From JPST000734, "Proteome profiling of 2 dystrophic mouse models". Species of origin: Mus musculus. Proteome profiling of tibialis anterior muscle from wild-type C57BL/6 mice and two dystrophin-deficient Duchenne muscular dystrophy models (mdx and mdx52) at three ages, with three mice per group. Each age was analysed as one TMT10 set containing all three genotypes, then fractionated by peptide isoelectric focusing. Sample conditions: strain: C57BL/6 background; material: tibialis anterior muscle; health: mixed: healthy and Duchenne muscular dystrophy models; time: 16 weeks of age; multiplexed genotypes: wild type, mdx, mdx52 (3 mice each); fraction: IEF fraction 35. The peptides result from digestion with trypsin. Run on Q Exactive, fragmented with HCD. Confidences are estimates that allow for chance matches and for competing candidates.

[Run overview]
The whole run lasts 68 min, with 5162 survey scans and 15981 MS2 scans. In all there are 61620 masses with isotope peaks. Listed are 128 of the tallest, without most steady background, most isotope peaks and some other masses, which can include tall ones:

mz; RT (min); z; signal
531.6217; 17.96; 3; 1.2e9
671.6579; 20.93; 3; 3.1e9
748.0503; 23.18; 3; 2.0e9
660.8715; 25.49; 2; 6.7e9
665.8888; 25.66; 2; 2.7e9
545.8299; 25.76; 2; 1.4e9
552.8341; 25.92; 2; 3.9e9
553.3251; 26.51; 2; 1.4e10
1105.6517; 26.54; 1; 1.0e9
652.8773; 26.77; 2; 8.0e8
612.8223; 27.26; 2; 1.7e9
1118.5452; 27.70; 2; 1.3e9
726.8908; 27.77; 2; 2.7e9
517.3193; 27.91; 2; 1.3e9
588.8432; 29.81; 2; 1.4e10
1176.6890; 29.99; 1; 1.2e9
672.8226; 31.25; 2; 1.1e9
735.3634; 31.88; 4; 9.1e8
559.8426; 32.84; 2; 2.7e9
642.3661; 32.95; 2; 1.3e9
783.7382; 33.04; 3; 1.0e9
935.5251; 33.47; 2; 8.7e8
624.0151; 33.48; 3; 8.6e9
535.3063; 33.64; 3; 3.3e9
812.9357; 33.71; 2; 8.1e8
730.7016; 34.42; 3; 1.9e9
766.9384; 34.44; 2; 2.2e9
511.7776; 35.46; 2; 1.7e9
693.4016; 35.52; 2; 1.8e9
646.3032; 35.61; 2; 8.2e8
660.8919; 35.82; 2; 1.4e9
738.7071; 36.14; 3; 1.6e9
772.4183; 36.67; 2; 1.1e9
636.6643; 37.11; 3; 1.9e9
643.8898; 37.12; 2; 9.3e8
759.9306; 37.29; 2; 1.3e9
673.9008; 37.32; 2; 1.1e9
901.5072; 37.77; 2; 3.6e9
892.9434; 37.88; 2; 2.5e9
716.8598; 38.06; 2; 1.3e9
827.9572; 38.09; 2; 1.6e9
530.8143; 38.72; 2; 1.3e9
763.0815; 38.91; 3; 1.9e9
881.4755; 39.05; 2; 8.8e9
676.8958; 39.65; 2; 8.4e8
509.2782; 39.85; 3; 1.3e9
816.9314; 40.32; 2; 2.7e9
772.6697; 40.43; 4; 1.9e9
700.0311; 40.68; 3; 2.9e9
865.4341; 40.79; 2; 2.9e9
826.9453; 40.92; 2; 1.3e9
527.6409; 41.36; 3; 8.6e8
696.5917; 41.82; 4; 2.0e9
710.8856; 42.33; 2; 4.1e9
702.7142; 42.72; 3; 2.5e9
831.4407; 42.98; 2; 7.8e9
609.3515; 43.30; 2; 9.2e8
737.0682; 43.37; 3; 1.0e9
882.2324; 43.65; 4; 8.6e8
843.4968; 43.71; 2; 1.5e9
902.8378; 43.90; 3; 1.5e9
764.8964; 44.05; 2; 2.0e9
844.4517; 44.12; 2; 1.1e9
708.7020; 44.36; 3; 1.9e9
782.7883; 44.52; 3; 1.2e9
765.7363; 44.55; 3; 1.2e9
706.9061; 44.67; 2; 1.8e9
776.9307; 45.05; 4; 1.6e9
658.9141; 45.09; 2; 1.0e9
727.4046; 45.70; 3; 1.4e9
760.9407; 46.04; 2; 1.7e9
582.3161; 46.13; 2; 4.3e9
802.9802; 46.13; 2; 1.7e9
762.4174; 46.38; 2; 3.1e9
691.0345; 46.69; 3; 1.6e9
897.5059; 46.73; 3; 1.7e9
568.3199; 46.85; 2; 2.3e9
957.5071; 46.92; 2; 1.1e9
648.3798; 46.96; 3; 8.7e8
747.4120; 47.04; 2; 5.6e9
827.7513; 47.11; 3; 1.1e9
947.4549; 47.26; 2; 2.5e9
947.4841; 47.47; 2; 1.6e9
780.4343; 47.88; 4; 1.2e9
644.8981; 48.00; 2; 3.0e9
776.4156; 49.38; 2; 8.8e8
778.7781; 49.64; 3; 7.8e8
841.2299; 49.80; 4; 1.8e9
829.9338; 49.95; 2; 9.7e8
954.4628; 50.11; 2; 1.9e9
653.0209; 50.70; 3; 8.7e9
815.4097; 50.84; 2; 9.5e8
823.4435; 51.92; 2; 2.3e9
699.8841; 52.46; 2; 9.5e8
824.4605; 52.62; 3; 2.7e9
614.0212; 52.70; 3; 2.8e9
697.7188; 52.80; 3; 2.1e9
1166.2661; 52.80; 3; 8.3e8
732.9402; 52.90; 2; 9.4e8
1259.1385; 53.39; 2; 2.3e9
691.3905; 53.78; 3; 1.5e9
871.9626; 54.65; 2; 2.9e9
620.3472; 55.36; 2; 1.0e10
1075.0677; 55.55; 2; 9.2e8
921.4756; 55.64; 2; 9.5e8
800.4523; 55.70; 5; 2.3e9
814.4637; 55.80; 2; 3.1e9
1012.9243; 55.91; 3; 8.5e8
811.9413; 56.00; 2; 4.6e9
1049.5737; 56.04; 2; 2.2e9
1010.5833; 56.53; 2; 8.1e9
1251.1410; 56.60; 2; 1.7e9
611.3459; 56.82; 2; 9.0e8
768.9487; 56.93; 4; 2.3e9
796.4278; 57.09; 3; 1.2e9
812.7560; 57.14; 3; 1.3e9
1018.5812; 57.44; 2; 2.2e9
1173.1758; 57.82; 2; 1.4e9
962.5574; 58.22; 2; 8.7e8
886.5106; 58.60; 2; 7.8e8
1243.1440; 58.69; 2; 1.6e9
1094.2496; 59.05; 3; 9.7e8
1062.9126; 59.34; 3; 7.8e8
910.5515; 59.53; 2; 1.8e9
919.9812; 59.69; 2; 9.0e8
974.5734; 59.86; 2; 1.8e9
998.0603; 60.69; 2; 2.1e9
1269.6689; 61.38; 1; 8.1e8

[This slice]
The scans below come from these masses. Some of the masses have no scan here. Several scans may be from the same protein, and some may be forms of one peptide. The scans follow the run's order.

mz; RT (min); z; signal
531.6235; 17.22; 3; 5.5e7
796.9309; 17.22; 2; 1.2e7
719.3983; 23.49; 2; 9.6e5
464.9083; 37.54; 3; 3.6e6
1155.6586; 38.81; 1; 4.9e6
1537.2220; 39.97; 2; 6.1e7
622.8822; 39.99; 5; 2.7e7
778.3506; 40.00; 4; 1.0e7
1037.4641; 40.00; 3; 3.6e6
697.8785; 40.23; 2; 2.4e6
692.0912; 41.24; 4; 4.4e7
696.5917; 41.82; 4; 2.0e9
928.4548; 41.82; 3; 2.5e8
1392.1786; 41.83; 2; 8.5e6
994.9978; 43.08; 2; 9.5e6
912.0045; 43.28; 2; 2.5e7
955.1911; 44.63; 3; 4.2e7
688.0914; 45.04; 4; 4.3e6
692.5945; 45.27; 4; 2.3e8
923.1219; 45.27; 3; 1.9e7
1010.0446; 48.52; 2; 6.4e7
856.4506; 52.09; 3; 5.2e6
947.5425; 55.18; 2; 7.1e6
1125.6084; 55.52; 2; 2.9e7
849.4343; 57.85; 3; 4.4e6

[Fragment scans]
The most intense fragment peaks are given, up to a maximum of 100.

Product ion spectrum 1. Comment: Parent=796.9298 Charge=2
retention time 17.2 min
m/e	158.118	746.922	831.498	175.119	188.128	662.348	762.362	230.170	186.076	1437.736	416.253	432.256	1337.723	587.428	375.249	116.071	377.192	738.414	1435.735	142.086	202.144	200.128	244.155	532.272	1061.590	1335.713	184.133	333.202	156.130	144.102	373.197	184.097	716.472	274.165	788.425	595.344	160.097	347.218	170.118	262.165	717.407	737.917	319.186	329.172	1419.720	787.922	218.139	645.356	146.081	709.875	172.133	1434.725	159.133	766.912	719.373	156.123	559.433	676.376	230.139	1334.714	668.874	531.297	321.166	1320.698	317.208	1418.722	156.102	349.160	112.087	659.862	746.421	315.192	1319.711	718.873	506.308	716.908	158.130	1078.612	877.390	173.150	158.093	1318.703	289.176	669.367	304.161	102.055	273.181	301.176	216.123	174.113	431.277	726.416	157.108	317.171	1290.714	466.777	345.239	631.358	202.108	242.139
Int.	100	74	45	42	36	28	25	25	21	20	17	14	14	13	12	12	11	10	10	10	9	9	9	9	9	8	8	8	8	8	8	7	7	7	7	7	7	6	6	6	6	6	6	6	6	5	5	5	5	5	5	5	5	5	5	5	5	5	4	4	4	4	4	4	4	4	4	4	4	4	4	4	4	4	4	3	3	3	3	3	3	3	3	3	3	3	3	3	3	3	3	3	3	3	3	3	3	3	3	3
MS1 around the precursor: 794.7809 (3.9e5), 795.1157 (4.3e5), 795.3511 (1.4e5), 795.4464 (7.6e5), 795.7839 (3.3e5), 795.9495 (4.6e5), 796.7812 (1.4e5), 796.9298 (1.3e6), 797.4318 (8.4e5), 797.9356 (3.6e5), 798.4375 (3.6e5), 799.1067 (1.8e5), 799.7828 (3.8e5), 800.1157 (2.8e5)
Peaks accounted for: 831.498 b3, 175.119 y1, 762.362 y5, 230.170 intact tag, 587.428 b1, 532.272 y3, 1061.590 b5, 716.472 b2, 788.425 p-18^2 M+1, 787.922 p-18^2, 645.356 b6^2, 709.875 b7^2, 559.433 a1, 531.297 b5^2, 112.087 immonium R-17, 877.390 y6, 158.093 y1-17, 304.161 y2, 102.055 immonium E, 157.108 y1-18, 466.777 b4^2
Proposed peptide: (tmt)-K(tmt)EDTEK(succ)ER (90%)

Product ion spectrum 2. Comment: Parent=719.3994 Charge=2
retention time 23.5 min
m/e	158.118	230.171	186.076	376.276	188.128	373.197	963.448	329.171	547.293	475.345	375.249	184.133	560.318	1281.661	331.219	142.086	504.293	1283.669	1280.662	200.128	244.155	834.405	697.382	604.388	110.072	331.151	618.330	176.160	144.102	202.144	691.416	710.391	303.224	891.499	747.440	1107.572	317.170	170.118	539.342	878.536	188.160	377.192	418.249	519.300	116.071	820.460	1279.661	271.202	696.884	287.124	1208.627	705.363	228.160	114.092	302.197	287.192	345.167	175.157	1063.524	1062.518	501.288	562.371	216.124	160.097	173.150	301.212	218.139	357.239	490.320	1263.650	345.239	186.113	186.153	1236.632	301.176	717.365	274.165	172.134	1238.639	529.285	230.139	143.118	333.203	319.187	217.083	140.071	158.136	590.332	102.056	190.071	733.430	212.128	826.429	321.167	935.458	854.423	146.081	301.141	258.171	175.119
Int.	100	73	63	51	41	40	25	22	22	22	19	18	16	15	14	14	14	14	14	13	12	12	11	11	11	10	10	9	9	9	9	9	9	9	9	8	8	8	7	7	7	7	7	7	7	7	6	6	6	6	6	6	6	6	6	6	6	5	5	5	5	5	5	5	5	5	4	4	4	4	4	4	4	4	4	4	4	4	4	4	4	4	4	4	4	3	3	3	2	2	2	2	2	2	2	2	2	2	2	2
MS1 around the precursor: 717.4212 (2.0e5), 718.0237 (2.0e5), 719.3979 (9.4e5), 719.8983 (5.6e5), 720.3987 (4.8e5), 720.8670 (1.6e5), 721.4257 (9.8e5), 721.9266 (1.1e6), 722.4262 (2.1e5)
Peaks accounted for: 230.171 intact tag, 376.276 y1, 963.448 b7, 547.293 b3, 475.345 y2, 331.219 b1, 834.405 b6, 604.388 y3, 618.330 b4, 710.391 p-18^2, 303.224 a1, 891.499 y6, 1107.572 y8, 418.249 b2, 519.300 a3, 820.460 y5, 705.363 b5, 1063.524 b8 M+1, 1062.518 b8, 529.285 b3-18, 590.332 a4, 102.056 immonium E, 733.430 y4, 935.458 a7
Proposed peptide: (tmt)-TSQ(deam)ASEEVK(tmt) (99%)

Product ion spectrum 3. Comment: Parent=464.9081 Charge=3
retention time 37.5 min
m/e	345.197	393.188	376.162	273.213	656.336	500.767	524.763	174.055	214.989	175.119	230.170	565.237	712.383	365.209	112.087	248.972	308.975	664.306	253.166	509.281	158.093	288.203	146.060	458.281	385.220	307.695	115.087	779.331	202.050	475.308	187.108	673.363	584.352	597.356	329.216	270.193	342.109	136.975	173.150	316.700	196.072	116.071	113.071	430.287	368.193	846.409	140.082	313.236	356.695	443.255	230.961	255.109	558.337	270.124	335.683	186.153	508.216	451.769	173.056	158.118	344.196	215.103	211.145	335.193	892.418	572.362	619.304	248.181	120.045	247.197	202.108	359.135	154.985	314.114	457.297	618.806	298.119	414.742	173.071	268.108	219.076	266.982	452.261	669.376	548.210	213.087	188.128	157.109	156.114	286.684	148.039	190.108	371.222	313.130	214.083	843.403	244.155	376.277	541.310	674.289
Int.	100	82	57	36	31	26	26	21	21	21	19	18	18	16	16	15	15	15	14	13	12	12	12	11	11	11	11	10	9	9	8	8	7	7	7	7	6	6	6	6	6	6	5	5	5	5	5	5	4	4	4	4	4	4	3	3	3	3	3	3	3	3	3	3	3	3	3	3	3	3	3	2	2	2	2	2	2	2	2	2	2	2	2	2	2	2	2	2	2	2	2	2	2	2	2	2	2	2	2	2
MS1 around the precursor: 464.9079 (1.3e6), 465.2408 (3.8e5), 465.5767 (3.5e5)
Peaks accounted for: 345.197 b1, 393.188 y2, 376.162 y2-17, 500.767 b7^2, 524.763 y8^2, 175.119 y1, 230.170 intact tag, 565.237 y4, 712.383 b4-17, 365.209 b4^2, 112.087 immonium R-17, 664.306 y5, 158.093 y1-17, 458.281 b2, 385.220 internal LRD, 307.695 b3^2, 779.331 y6, 187.108 internal DV-28, 597.356 b3-17, 270.193 internal LR, 430.287 a2, 356.695 b4-17^2, 443.255 b6^2, 508.216 y3, 173.056 internal GD, 215.103 internal DV, 414.742 b5^2, 548.210 y4-17, 157.109 y1-18
Proposed peptide: (tmt)-DLRDVGDW(diox)R (90%)

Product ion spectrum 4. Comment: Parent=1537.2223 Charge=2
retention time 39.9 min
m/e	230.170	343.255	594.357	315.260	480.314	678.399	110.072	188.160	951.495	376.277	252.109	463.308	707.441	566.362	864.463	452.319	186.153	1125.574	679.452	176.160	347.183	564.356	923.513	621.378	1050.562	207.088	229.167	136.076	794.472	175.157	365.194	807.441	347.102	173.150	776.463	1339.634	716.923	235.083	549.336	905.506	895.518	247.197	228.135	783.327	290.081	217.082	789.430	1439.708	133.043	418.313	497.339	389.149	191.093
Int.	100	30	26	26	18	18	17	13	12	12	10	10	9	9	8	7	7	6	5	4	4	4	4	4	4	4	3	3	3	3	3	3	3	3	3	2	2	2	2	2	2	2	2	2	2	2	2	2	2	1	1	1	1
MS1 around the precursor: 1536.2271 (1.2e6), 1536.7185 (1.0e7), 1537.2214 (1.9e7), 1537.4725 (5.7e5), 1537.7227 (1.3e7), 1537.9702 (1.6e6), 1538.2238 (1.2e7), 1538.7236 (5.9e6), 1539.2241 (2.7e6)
Peaks accounted for: 230.170 intact tag, 343.255 b1, 594.357 b3, 315.260 a1, 480.314 b2, 678.399 y5, 110.072 immonium H, 951.495 y8, 376.277 y1, 252.109 internal HN, 463.308 y2, 707.441 b4, 566.362 a3, 864.463 y7, 452.319 a2, 1125.574 b8, 564.356 y3, 923.513 b6, 621.378 y4, 1050.562 y9, 136.076 immonium Y, 794.472 b5, 365.194 internal HNL, 807.441 y6, 347.102 internal C(cam)GE, 776.463 b5-18, 1339.634 y11, 905.506 b6-18, 895.518 a6, 228.135 internal NL, 290.081 internal C(cam)E, 217.082 internal SE, 789.430 y6-18, 133.043 immonium C(cam), 389.149 internal VC(cam)E
Proposed peptide: (tmt)-IHNLSESDC(cam)GEYVC(cam)EVSGEGGTSK(tmt) picked at isotope +1 (99%)

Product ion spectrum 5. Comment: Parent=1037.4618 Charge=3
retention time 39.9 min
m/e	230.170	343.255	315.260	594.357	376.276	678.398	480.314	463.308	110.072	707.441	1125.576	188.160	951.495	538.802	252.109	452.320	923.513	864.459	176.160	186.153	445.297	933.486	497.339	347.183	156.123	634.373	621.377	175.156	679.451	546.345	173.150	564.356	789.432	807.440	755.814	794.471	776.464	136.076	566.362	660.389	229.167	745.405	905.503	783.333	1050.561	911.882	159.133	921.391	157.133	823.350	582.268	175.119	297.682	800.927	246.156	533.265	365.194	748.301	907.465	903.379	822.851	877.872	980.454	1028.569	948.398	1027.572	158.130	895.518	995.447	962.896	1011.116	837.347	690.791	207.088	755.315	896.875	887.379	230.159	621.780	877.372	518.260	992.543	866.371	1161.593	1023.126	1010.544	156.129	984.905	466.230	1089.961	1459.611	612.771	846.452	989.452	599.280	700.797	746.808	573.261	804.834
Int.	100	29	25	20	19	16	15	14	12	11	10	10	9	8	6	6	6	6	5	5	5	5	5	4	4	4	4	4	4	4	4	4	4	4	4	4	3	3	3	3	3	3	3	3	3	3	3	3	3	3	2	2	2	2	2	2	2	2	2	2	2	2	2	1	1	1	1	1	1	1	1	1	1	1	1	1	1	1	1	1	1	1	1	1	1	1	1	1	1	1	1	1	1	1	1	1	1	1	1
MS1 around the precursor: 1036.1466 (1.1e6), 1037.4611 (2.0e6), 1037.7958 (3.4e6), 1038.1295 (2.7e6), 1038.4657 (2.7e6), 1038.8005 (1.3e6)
Peaks accounted for: 230.170 intact tag, 343.255 b1, 315.260 a1, 594.357 b3, 376.276 y1, 678.398 y5, 480.314 b2, 463.308 y2, 110.072 immonium H, 707.441 b4, 951.495 y8, 252.109 internal HN, 452.320 a2, 923.513 b6, 864.459 y7, 445.297 y2-18, 933.486 y8-18, 621.377 y4, 546.345 y3-18, 564.356 y3, 789.432 y6-18, 807.440 y6, 794.471 b5, 776.464 b5-18, 136.076 immonium Y, 566.362 a3, 660.389 y5-18, 905.503 b6-18, 1050.561 y9, 582.268 b8^2, 297.682 b3^2, 365.194 internal HNL, 877.872 b13-17^2, 895.518 a6, 690.791 b10^2, 755.315 b11^2, 877.372 b13-18^2, 992.543 b7-18, 1161.593 y10-18, 1010.544 b7, 846.452 y7-18, 573.261 b8-18^2
Proposed peptide: (tmt)-IHNLSESDC(cam)GEYVC(cam)EVSGEGGTSK(tmt) + a calcium ion in place of two protons (+37.947 Da) (site open) (90%)

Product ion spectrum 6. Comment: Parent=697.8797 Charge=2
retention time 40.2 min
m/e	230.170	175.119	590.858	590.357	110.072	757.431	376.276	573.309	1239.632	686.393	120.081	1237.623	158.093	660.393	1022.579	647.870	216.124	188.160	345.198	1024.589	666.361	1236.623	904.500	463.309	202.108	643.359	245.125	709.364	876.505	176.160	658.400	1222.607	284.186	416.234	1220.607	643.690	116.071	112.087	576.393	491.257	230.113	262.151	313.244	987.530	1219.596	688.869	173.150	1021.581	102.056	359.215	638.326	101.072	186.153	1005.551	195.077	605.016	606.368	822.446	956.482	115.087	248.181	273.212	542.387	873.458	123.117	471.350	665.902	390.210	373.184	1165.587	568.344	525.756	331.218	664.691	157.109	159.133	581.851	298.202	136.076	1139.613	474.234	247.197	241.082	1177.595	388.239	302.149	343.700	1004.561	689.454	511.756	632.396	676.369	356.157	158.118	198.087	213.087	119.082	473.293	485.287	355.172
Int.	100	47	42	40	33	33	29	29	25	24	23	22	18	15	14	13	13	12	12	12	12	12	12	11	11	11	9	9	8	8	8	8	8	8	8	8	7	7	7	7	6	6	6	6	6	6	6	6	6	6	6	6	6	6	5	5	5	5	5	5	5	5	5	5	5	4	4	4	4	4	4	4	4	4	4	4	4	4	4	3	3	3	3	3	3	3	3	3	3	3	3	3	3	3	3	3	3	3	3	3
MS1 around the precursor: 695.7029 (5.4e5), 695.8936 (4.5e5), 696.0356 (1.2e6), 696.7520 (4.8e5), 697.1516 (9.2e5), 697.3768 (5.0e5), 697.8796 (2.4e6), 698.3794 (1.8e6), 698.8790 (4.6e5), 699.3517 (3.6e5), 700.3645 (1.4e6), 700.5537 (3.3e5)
Peaks accounted for: 230.170 intact tag, 175.119 y1, 757.431 b4, 573.309 b2, 686.393 b3, 120.081 immonium F, 158.093 y1-17, 345.198 b1, 904.500 b5, 245.125 y2-17, 709.364 y6, 876.505 a5, 658.400 a3, 112.087 immonium R-17, 491.257 y4, 262.151 y2, 987.530 b6-18, 688.869 p-18^2, 638.326 y5, 101.072 immonium Q, 1005.551 b6, 822.446 y7, 390.210 y3, 373.184 y3-17, 157.109 y1-18, 474.234 y4-17
Proposed peptide: (tmt)-DK(succ)LAFTQSR (90%)

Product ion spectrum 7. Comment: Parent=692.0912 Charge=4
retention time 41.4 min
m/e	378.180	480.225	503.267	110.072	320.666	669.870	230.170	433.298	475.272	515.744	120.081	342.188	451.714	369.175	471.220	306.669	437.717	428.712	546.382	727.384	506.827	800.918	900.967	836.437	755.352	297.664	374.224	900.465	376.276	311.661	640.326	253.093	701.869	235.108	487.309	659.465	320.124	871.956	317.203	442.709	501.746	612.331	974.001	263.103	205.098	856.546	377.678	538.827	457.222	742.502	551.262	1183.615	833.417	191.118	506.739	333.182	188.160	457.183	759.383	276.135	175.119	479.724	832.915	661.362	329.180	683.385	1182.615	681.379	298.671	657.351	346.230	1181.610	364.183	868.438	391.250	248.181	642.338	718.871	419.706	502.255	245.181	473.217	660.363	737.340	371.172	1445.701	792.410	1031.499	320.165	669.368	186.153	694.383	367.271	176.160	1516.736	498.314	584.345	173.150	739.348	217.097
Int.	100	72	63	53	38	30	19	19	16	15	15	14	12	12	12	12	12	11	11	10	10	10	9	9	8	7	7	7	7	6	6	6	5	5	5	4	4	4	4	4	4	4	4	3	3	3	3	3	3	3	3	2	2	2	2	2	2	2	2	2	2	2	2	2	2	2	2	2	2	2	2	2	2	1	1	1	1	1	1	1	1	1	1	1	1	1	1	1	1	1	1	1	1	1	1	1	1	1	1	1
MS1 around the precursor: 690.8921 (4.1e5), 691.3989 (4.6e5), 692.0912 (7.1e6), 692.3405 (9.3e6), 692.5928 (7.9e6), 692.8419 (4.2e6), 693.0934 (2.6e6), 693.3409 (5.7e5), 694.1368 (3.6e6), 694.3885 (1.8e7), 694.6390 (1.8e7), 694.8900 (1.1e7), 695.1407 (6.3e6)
Peaks accounted for: 378.180 b5^2, 480.225 b7^2, 503.267 b3, 110.072 immonium H, 320.666 b4^2, 669.870 y11-64^2, 230.170 intact tag, 433.298 y2, 475.272 a3, 515.744 b8^2, 120.081 immonium F, 451.714 b6^2, 369.175 b5-18^2, 471.220 b7-18^2, 546.382 y3, 727.384 y12-64^2, 506.827 y7-64^2, 800.918 y13-64^2, 836.437 y14-64^2, 755.352 b5, 374.224 b2, 376.276 y1, 311.661 b4-18^2, 640.326 b4, 253.093 internal HD, 701.869 y11^2, 235.108 internal DF-28, 659.465 y4, 320.124 internal DFG, 317.203 b1, 442.709 b6-18^2, 612.331 a4, 263.103 internal DF, 205.098 internal FG, 856.546 y6-64, 538.827 y7^2, 742.502 y5-64, 551.262 b9^2, 833.417 y13^2 M+1, 506.739 b8-18^2, 457.183 internal HDFG, 759.383 y12^2, 276.135 internal FGA, 832.915 y13^2, 346.230 a2, 868.438 y14^2, 737.340 b5-18
Proposed peptide: (tmt)-SGEHDFGAAFDGD(-h2o)GDRNM(ox)ILGK(tmt) (40%) / (tmt)-SGEHDFGAAFDGDGD(-h2o)RNM(ox)ILGK(tmt) (40%)

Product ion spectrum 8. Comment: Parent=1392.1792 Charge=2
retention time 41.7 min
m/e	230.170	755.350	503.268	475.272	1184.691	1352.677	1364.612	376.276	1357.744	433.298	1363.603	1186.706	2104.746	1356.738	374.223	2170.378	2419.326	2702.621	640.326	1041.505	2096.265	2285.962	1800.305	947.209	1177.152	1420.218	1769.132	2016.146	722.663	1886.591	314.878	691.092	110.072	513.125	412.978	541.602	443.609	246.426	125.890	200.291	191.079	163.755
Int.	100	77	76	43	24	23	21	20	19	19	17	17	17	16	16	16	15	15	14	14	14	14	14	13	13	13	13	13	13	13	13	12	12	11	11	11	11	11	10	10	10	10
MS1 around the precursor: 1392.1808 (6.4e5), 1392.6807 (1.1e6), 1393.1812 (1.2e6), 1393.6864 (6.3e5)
Peaks accounted for: 230.170 intact tag, 755.350 b5, 503.268 b3, 475.272 a3, 1184.691 y9-64, 1364.612 b11 M+1, 376.276 y1, 1357.744 y11-64 M+1, 433.298 y2, 1363.603 b11, 1356.738 y11-64, 374.223 b2, 640.326 b4, 110.072 immonium H
Proposed peptide: (tmt)-SGEHDFGAAFDGDGDRNM(ox)ILGK(tmt) (90%)

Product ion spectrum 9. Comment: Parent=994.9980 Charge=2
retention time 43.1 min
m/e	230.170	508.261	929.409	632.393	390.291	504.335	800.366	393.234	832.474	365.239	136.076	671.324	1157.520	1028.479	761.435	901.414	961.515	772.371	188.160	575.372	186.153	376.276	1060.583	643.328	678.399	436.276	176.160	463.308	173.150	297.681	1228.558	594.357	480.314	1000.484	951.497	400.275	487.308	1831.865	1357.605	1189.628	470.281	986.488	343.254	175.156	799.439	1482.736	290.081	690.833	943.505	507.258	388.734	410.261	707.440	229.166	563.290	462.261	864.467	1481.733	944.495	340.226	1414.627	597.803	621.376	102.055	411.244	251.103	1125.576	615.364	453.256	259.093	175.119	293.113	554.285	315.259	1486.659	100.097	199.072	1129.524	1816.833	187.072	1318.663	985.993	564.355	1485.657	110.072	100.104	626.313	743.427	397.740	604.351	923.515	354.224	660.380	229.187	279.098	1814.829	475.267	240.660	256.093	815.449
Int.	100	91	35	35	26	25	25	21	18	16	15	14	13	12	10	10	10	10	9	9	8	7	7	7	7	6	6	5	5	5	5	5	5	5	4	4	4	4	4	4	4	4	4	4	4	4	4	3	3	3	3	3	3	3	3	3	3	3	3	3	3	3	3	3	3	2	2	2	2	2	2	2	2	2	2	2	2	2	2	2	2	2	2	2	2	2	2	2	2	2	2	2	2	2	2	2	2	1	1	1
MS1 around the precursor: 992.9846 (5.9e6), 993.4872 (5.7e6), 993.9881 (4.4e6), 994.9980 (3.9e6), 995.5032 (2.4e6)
Peaks accounted for: -
Proposed peptide: unidentified

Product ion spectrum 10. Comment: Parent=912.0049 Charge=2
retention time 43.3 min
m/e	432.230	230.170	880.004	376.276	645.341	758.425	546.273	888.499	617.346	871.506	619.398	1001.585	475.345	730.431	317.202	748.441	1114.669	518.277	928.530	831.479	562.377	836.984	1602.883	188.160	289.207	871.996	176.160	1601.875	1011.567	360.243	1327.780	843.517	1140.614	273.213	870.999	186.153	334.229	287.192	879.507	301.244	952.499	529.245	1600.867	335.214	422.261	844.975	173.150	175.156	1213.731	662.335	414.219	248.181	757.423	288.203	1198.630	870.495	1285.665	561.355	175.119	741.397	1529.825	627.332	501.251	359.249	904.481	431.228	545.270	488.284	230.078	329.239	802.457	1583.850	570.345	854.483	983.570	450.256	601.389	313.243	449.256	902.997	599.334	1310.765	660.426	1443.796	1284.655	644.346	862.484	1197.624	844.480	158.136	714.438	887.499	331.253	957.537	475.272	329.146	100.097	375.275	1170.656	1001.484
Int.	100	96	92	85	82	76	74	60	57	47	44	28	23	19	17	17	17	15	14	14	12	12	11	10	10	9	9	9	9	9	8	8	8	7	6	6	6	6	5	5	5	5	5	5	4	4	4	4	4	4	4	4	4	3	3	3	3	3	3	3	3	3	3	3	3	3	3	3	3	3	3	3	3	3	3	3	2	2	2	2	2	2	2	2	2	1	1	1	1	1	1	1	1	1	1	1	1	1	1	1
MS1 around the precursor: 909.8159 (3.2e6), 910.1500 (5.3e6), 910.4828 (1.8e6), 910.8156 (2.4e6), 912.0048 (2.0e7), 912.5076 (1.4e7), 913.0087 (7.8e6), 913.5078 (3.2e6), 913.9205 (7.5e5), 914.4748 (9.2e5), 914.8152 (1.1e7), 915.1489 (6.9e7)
Peaks accounted for: 432.230 b2, 230.170 intact tag, 880.004 p-64^2, 376.276 y1, 645.341 b4, 758.425 b5, 546.273 b3, 888.499 y7-64, 617.346 a4, 871.506 b6, 619.398 y4, 1001.585 y8-64, 475.345 y2, 730.431 y5-18, 317.202 b1, 748.441 y5, 1114.669 y9-64, 518.277 a3, 928.530 b7, 831.479 y6-64, 562.377 y3, 289.207 a1, 1011.567 b8-64, 1327.780 y11-64, 843.517 a6, 1140.614 b9-64, 952.499 y7, 529.245 b3-17, 1213.731 y10-64, 414.219 b2-18, 741.397 b5-17, 627.332 b4-18, 359.249 y1-17, 230.078 internal DN, 854.483 b6-17, 601.389 y4-18, 902.997 p-18^2, 329.146 internal DNV
Proposed peptide: (tmt)-SDNVLLGM(ox)EGSVK(tmt) (99%)

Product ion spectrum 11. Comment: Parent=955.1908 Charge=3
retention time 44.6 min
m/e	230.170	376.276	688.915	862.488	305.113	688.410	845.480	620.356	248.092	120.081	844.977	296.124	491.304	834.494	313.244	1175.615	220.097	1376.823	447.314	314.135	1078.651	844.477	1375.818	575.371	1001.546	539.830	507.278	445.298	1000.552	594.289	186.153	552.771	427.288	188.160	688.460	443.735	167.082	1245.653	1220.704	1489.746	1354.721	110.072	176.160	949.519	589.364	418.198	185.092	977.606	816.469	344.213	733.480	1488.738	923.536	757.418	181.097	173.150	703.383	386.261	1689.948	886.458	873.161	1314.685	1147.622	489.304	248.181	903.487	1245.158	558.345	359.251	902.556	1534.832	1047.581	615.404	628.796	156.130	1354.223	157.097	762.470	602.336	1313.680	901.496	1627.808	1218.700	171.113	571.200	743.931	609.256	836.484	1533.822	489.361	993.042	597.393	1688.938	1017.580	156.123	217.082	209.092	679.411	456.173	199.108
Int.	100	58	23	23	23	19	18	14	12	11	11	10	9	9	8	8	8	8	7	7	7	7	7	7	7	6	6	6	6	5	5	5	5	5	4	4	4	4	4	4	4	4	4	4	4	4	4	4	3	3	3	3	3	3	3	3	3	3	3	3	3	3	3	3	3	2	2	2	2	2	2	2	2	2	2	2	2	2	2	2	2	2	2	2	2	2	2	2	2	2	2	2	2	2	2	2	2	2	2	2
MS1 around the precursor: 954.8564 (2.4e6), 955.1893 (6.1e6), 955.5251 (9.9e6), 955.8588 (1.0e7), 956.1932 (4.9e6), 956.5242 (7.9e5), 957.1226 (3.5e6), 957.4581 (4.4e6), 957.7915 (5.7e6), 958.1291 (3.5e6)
Peaks accounted for: 230.170 intact tag, 376.276 y1, 688.915 y8^2 M+1, 862.488 b5, 688.410 y8^2, 845.480 y11^2 M+1, 120.081 immonium F, 844.977 y11^2, 296.124 internal PSE-18, 491.304 y2, 834.494 a5, 1175.615 b8, 1376.823 y8 M+1, 314.135 internal PSE, 1078.651 y5, 844.477 b5-18, 1375.818 y8, 1001.546 y14^2, 539.830 y5^2, 1489.746 b11 M+1, 949.519 p-17^3, 589.364 y6^2, 977.606 y4, 1488.738 b11, 703.383 internal TK(tmt)ED, 1689.948 y11 M+1, 1147.622 a8, 489.304 y4^2, 359.251 y1-17, 602.336 y3-18, 743.931 y9-18^2, 1688.938 y11, 679.411 y8-18^2
Proposed peptide: (tmt)-FGLSK(succ)PSEPSEPTVTK(tmt)EDK(tmt) (90%)

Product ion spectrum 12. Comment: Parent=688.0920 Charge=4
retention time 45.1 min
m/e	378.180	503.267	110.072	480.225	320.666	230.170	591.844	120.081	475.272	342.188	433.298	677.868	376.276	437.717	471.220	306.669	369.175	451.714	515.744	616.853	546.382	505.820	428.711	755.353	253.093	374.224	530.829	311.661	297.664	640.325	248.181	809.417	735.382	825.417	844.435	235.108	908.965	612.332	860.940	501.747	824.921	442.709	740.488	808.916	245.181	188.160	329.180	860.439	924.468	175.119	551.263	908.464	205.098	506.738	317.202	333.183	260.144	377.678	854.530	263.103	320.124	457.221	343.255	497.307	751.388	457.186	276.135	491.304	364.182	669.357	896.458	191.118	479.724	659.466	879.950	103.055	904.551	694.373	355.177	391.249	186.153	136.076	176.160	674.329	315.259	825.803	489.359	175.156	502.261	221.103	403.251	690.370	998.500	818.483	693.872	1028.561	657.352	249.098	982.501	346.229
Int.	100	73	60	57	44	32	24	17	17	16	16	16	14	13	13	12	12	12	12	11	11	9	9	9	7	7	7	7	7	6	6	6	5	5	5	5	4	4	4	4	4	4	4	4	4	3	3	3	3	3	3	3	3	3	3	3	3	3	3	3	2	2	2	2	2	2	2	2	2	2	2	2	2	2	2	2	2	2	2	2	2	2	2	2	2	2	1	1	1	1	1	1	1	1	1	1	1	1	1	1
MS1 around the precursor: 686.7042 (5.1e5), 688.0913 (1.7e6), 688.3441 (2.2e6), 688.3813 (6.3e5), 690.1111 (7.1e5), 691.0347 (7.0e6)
Compared with scan 8, the neutral mass is about 34.00 Da lighter. Recurring here: scan 8's b2, b3, b4, b5, y1 and y2.
Peaks accounted for: 378.180 b5^2, 503.267 b3, 110.072 immonium H, 480.225 b7^2, 320.666 b4^2, 230.170 intact tag, 120.081 immonium F, 475.272 a3, 433.298 y2, 376.276 y1, 471.220 b7-18^2, 369.175 b5-18^2, 451.714 b6^2, 515.744 b8^2, 616.853 y9^2, 546.382 y3, 755.353 b5, 253.093 internal HD, 374.224 b2, 530.829 y7^2, 311.661 b4-18^2, 640.325 b4, 825.417 y13^2 M+1, 235.108 internal DF-28, 612.332 a4, 860.940 y14^2 M+1, 824.921 y13^2, 442.709 b6-18^2, 860.439 y14^2, 924.468 y16^2, 551.263 b9^2, 205.098 internal FG, 506.738 b8-18^2, 317.202 b1, 263.103 internal DF, 320.124 internal DFG, 751.388 y12^2, 457.186 internal HDFG, 276.135 internal FGA, 659.466 y4, 904.551 y6, 694.373 y11^2 M+1, 693.872 y11^2, 346.229 a2
Proposed peptide: (tmt)-SGEHDFGAAFDGD(-h2o)GDRNMILGK(tmt) (75%) / (tmt)-SGEHDFGAAFD(-h2o)GDGDRNMILGK(tmt) (10%)

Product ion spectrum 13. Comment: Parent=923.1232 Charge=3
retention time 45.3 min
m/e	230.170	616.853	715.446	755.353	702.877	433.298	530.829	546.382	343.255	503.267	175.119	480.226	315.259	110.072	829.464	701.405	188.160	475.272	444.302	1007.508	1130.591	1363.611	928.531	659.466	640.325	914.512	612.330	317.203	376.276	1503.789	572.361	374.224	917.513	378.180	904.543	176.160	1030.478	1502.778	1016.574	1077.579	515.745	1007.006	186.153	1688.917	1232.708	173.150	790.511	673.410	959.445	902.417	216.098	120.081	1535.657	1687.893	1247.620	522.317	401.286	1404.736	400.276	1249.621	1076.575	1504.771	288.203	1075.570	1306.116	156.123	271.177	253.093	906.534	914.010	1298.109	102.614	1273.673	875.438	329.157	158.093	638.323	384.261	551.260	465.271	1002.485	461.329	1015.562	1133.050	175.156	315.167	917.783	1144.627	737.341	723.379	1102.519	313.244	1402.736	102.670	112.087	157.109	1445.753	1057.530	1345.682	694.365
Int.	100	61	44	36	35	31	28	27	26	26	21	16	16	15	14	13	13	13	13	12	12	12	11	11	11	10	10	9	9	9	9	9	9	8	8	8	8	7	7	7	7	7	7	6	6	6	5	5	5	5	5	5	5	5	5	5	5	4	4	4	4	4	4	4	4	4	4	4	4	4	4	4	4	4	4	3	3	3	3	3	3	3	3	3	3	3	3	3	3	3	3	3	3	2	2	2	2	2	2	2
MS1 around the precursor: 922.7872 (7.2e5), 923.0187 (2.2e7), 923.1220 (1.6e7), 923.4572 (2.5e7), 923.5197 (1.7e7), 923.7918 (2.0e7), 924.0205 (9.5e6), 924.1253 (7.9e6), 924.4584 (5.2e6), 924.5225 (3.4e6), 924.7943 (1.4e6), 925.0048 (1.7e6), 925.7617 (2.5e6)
Relative to scan 8, the neutral mass is about 16.00 Da lighter. The peaks in common include scan 8's b2, b3, b4, b5, b11, y1 and y2.
Peaks accounted for: 230.170 intact tag, 616.853 y9^2, 755.353 b5, 702.877 y11^2, 433.298 y2, 530.829 y7^2, 546.382 y3, 503.267 b3, 480.226 b7^2, 110.072 immonium H, 475.272 a3, 1007.508 y17^2 M+1, 1363.611 b11, 659.466 y4, 640.325 b4, 612.330 a4, 317.203 b1, 376.276 y1, 374.224 b2, 378.180 b5^2, 904.543 y6, 1030.478 b8, 515.745 b8^2, 1007.006 y17^2, 1232.708 y9, 790.511 y5, 959.445 b7, 902.417 b6, 120.081 immonium F, 1535.657 b13, 522.317 y7-17^2, 1404.736 y11, 253.093 internal HD, 329.157 internal GDR, 551.260 b9^2, 1002.485 a8, 1133.050 y19^2, 737.341 b5-18, 112.087 immonium R-17, 694.365 y11-17^2
Proposed peptide: (tmt)-SGEHDFGAAFDGDGDRNMILGK(tmt) (99%)
Another precursor seems to contribute: (tmt)-LTQEQVSDSQVLIR (2+), giving 175.119 y1, 288.203 y2, 401.286 y3, 444.302 b2, 572.361 b3, 701.405 b4, 715.446 y6, 829.464 b5, 928.531 b6, 1015.562 b7, 1016.574 y9, 1130.591 b8, 1144.627 y10, 1273.673 y11, 1345.682 b10, 1502.778 y13

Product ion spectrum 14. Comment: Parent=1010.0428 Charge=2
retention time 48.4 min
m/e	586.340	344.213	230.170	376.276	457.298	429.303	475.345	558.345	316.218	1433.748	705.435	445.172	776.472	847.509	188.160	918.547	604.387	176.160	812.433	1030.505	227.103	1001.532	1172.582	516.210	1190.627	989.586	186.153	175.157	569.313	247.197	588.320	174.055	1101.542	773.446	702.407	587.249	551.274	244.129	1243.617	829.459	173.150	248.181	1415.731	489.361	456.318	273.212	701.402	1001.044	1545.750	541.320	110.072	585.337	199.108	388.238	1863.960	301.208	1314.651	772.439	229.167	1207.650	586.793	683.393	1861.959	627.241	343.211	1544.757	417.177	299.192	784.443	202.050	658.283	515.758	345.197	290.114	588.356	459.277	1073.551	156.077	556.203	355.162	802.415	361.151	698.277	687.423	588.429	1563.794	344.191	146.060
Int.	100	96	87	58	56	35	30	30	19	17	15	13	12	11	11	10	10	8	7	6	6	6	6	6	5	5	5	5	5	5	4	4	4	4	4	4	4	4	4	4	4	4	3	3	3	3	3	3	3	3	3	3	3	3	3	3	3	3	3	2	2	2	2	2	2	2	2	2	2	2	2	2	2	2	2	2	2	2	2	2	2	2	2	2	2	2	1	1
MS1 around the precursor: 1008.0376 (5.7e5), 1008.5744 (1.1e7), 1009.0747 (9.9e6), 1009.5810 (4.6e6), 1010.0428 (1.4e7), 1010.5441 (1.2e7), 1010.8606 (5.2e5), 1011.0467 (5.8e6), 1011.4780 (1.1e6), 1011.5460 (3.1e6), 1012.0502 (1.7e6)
Peaks accounted for: 586.340 b3, 344.213 b1, 230.170 intact tag, 376.276 y1, 457.298 b2, 429.303 a2, 475.345 y2, 558.345 a3, 316.218 a1, 1433.748 y11, 705.435 y4, 445.172 internal PEW(diox), 776.472 y5, 847.509 y6, 918.547 y7, 604.387 y3, 812.433 b5, 1030.505 b6, 227.103 internal EP, 1001.532 p-17^2, 1172.582 b8, 516.210 internal PEW(diox)A, 1190.627 y9-17, 989.586 y8, 569.313 b3-17, 1101.542 b7, 587.249 internal PEW(diox)AA, 244.129 internal AAT, 1243.617 b9, 1415.731 y11-18, 1001.044 p-18^2, 1545.750 b12 M+1, 199.108 internal EP-28, 1314.651 b10, 1207.650 y9, 683.393 b4, 1544.757 b12, 784.443 a5, 658.283 internal PEW(diox)AAA, 290.114 internal W(diox)A, 1073.551 a7, 361.151 internal W(diox)AA, 687.423 y4-18
Proposed peptide: (tmt)-NLEPEW(diox)AAAATEVK(tmt) (90%)

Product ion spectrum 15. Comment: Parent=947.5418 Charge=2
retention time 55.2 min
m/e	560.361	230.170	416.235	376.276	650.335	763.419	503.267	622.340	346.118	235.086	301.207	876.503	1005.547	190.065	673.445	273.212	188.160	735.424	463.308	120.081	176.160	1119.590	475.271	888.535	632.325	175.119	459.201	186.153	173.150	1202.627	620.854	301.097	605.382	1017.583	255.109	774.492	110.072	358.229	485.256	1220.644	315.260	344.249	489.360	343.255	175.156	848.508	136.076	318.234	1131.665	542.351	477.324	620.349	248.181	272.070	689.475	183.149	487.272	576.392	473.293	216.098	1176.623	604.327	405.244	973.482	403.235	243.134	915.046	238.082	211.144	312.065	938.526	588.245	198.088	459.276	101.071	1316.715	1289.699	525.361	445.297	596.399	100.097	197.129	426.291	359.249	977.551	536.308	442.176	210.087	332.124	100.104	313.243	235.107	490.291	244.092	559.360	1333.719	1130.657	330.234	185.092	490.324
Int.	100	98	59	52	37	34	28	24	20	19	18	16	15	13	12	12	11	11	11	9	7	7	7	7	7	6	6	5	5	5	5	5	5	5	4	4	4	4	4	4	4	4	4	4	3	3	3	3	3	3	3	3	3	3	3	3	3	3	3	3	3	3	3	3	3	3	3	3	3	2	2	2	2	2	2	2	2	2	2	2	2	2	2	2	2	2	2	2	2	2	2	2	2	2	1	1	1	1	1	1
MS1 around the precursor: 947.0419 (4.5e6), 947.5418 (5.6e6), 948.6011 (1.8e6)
Peaks accounted for: 560.361 y3, 230.170 intact tag, 416.235 b2, 376.276 y1, 650.335 b4, 763.419 b5, 503.267 b3, 622.340 a4, 301.207 b1, 876.503 b6, 1005.547 b7, 673.445 y4, 273.212 a1, 735.424 a5, 463.308 y2, 120.081 immonium F, 1119.590 b8, 475.271 a3, 888.535 y6, 632.325 b4-18, 1202.627 b9-18, 1017.583 y7, 774.492 y5, 485.256 b3-18, 1220.644 b9, 848.508 a6, 1131.665 y8 M+1, 542.351 y3-18, 183.149 internal LP-28, 216.098 internal NT, 243.134 internal LE, 211.144 internal LP, 938.526 p-17^2, 198.088 internal NT-18, 445.297 y2-18, 359.249 y1-17, 977.551 a7, 235.107 internal SF, 244.092 internal EN, 1333.719 b10, 1130.657 y8, 185.092 internal PS
Proposed peptide: (tmt)-ADSFLLENTLPSK(tmt) picked at isotope +1 (99%)

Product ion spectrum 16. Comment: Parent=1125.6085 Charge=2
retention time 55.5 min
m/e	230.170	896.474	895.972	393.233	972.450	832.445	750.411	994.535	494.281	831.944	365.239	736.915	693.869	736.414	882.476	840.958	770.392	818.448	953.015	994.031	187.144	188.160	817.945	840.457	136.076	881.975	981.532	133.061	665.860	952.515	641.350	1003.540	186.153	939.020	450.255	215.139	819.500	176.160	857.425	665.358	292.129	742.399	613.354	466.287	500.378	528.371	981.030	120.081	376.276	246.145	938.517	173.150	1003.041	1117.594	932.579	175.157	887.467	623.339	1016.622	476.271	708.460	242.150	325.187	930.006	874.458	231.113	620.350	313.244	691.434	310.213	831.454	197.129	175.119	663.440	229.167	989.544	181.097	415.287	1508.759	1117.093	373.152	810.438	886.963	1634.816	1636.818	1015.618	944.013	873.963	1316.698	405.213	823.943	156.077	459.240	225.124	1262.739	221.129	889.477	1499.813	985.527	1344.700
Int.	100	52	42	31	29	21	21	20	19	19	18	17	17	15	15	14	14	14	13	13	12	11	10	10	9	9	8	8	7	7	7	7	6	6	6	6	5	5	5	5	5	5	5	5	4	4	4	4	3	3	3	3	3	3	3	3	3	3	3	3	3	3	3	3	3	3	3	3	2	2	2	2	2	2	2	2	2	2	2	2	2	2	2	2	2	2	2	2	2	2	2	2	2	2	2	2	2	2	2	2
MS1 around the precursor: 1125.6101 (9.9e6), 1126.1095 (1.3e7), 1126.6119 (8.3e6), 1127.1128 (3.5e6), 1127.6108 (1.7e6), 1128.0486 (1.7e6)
Peaks accounted for: 230.170 intact tag, 896.474 b11^2 M+1, 895.972 b11^2, 393.233 b1, 972.450 b6, 832.445 b10^2 M+1, 750.411 b9^2, 994.535 b13-18^2 M+1, 494.281 b2, 831.944 b10^2, 365.239 a1, 693.869 b8^2, 770.392 b4, 953.015 b12^2 M+1, 994.031 b13-18^2, 136.076 immonium Y, 133.061 y1, 665.860 b7^2 M+1, 952.515 b12^2, 641.350 b3, 1003.540 b13^2 M+1, 857.425 b5, 665.358 b7^2, 742.399 a4, 613.354 a3, 466.287 a2, 528.371 internal K(tmt)GL, 120.081 immonium F, 246.145 y2, 1003.041 b13^2, 1117.594 p-17^2 M+1, 887.467 b11-17^2, 623.339 b3-18, 476.271 b2-18, 691.434 internal K(tmt)GLY, 1117.093 p-17^2, 886.963 b11-18^2, 405.213 internal LYQ, 1499.813 b9
Proposed peptide: (tmt)-YTFESDK(tmt)GLYQLTIN (99%)

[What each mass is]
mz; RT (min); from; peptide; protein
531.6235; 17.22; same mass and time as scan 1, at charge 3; (tmt)-K(tmt)EDTEK(succ)ER; Tnni2 (or a close relative)
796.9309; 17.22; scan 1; (tmt)-K(tmt)EDTEK(succ)ER; Tnni2 (or a close relative)
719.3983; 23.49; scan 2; (tmt)-TSQ(deam)ASEEVK(tmt); Ttn
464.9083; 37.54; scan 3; (tmt)-DLRDVGDW(diox)R; Tnni2
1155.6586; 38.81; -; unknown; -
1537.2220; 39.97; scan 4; (tmt)-IHNLSESDC(cam)GEYVC(cam)EVSGEGGTSK(tmt) picked at isotope +1; Ttn
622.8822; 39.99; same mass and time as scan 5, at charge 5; (tmt)-IHNLSESDC(cam)GEYVC(cam)EVSGEGGTSK(tmt) with a calcium ion in place of two protons (+37.947 Da); the site is not settled; Ttn
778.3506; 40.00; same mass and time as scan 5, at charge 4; (tmt)-IHNLSESDC(cam)GEYVC(cam)EVSGEGGTSK(tmt) and a calcium ion in place of two protons (+37.947 Da), position not fixed by the fragments; Ttn
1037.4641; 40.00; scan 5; (tmt)-IHNLSESDC(cam)GEYVC(cam)EVSGEGGTSK(tmt) with a calcium ion in place of two protons (+37.947 Da) (unlocalised); Ttn
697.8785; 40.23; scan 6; (tmt)-DK(succ)LAFTQSR; Lama4
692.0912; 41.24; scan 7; (tmt)-SGEHDFGAAFDGD(-h2o)GDRNM(ox)ILGK(tmt) (site uncertain); Pgm1
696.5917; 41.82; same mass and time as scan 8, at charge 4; (tmt)-SGEHDFGAAFDGDGDRNM(ox)ILGK(tmt); Pgm1
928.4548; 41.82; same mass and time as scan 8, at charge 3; (tmt)-SGEHDFGAAFDGDGDRNM(ox)ILGK(tmt); Pgm1
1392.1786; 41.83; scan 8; (tmt)-SGEHDFGAAFDGDGDRNM(ox)ILGK(tmt); Pgm1
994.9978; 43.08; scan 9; unknown; -
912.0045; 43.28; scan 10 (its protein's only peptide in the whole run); (tmt)-SDNVLLGM(ox)EGSVK(tmt); Pak2 (rests on one peptide)
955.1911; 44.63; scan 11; (tmt)-FGLSK(succ)PSEPSEPTVTK(tmt)EDK(tmt); Ttn
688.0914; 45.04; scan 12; (tmt)-SGEHDFGAAFDGD(-h2o)GDRNMILGK(tmt) (site uncertain); Pgm1
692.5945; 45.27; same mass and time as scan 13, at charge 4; (tmt)-SGEHDFGAAFDGDGDRNMILGK(tmt); Pgm1
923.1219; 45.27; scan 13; (tmt)-SGEHDFGAAFDGDGDRNMILGK(tmt); Pgm1
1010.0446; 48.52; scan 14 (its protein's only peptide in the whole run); (tmt)-NLEPEW(diox)AAAATEVK(tmt); Pdia6 (rests on one peptide)
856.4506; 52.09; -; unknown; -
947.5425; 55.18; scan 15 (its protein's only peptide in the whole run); (tmt)-ADSFLLENTLPSK(tmt) picked at isotope +1; C5 (rests on one peptide)
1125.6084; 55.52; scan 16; (tmt)-YTFESDK(tmt)GLYQLTIN; Ttn
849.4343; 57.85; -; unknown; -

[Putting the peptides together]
- Scans 1 and 3: 2 peptides of Troponin I, fast skeletal muscle (Tnni2, P13412). These scans cover residues 146-162 of its 182 residues. 1 of the peptides could also come from a close relative.
- Scans 2, 4, 5, 11 and 16: 4 peptides of Titin (Ttn, A2ASS6). These scans cover residues 32989-33007, 33527-33541, 34567-34590 and 34817-34825 of its 35213 residues.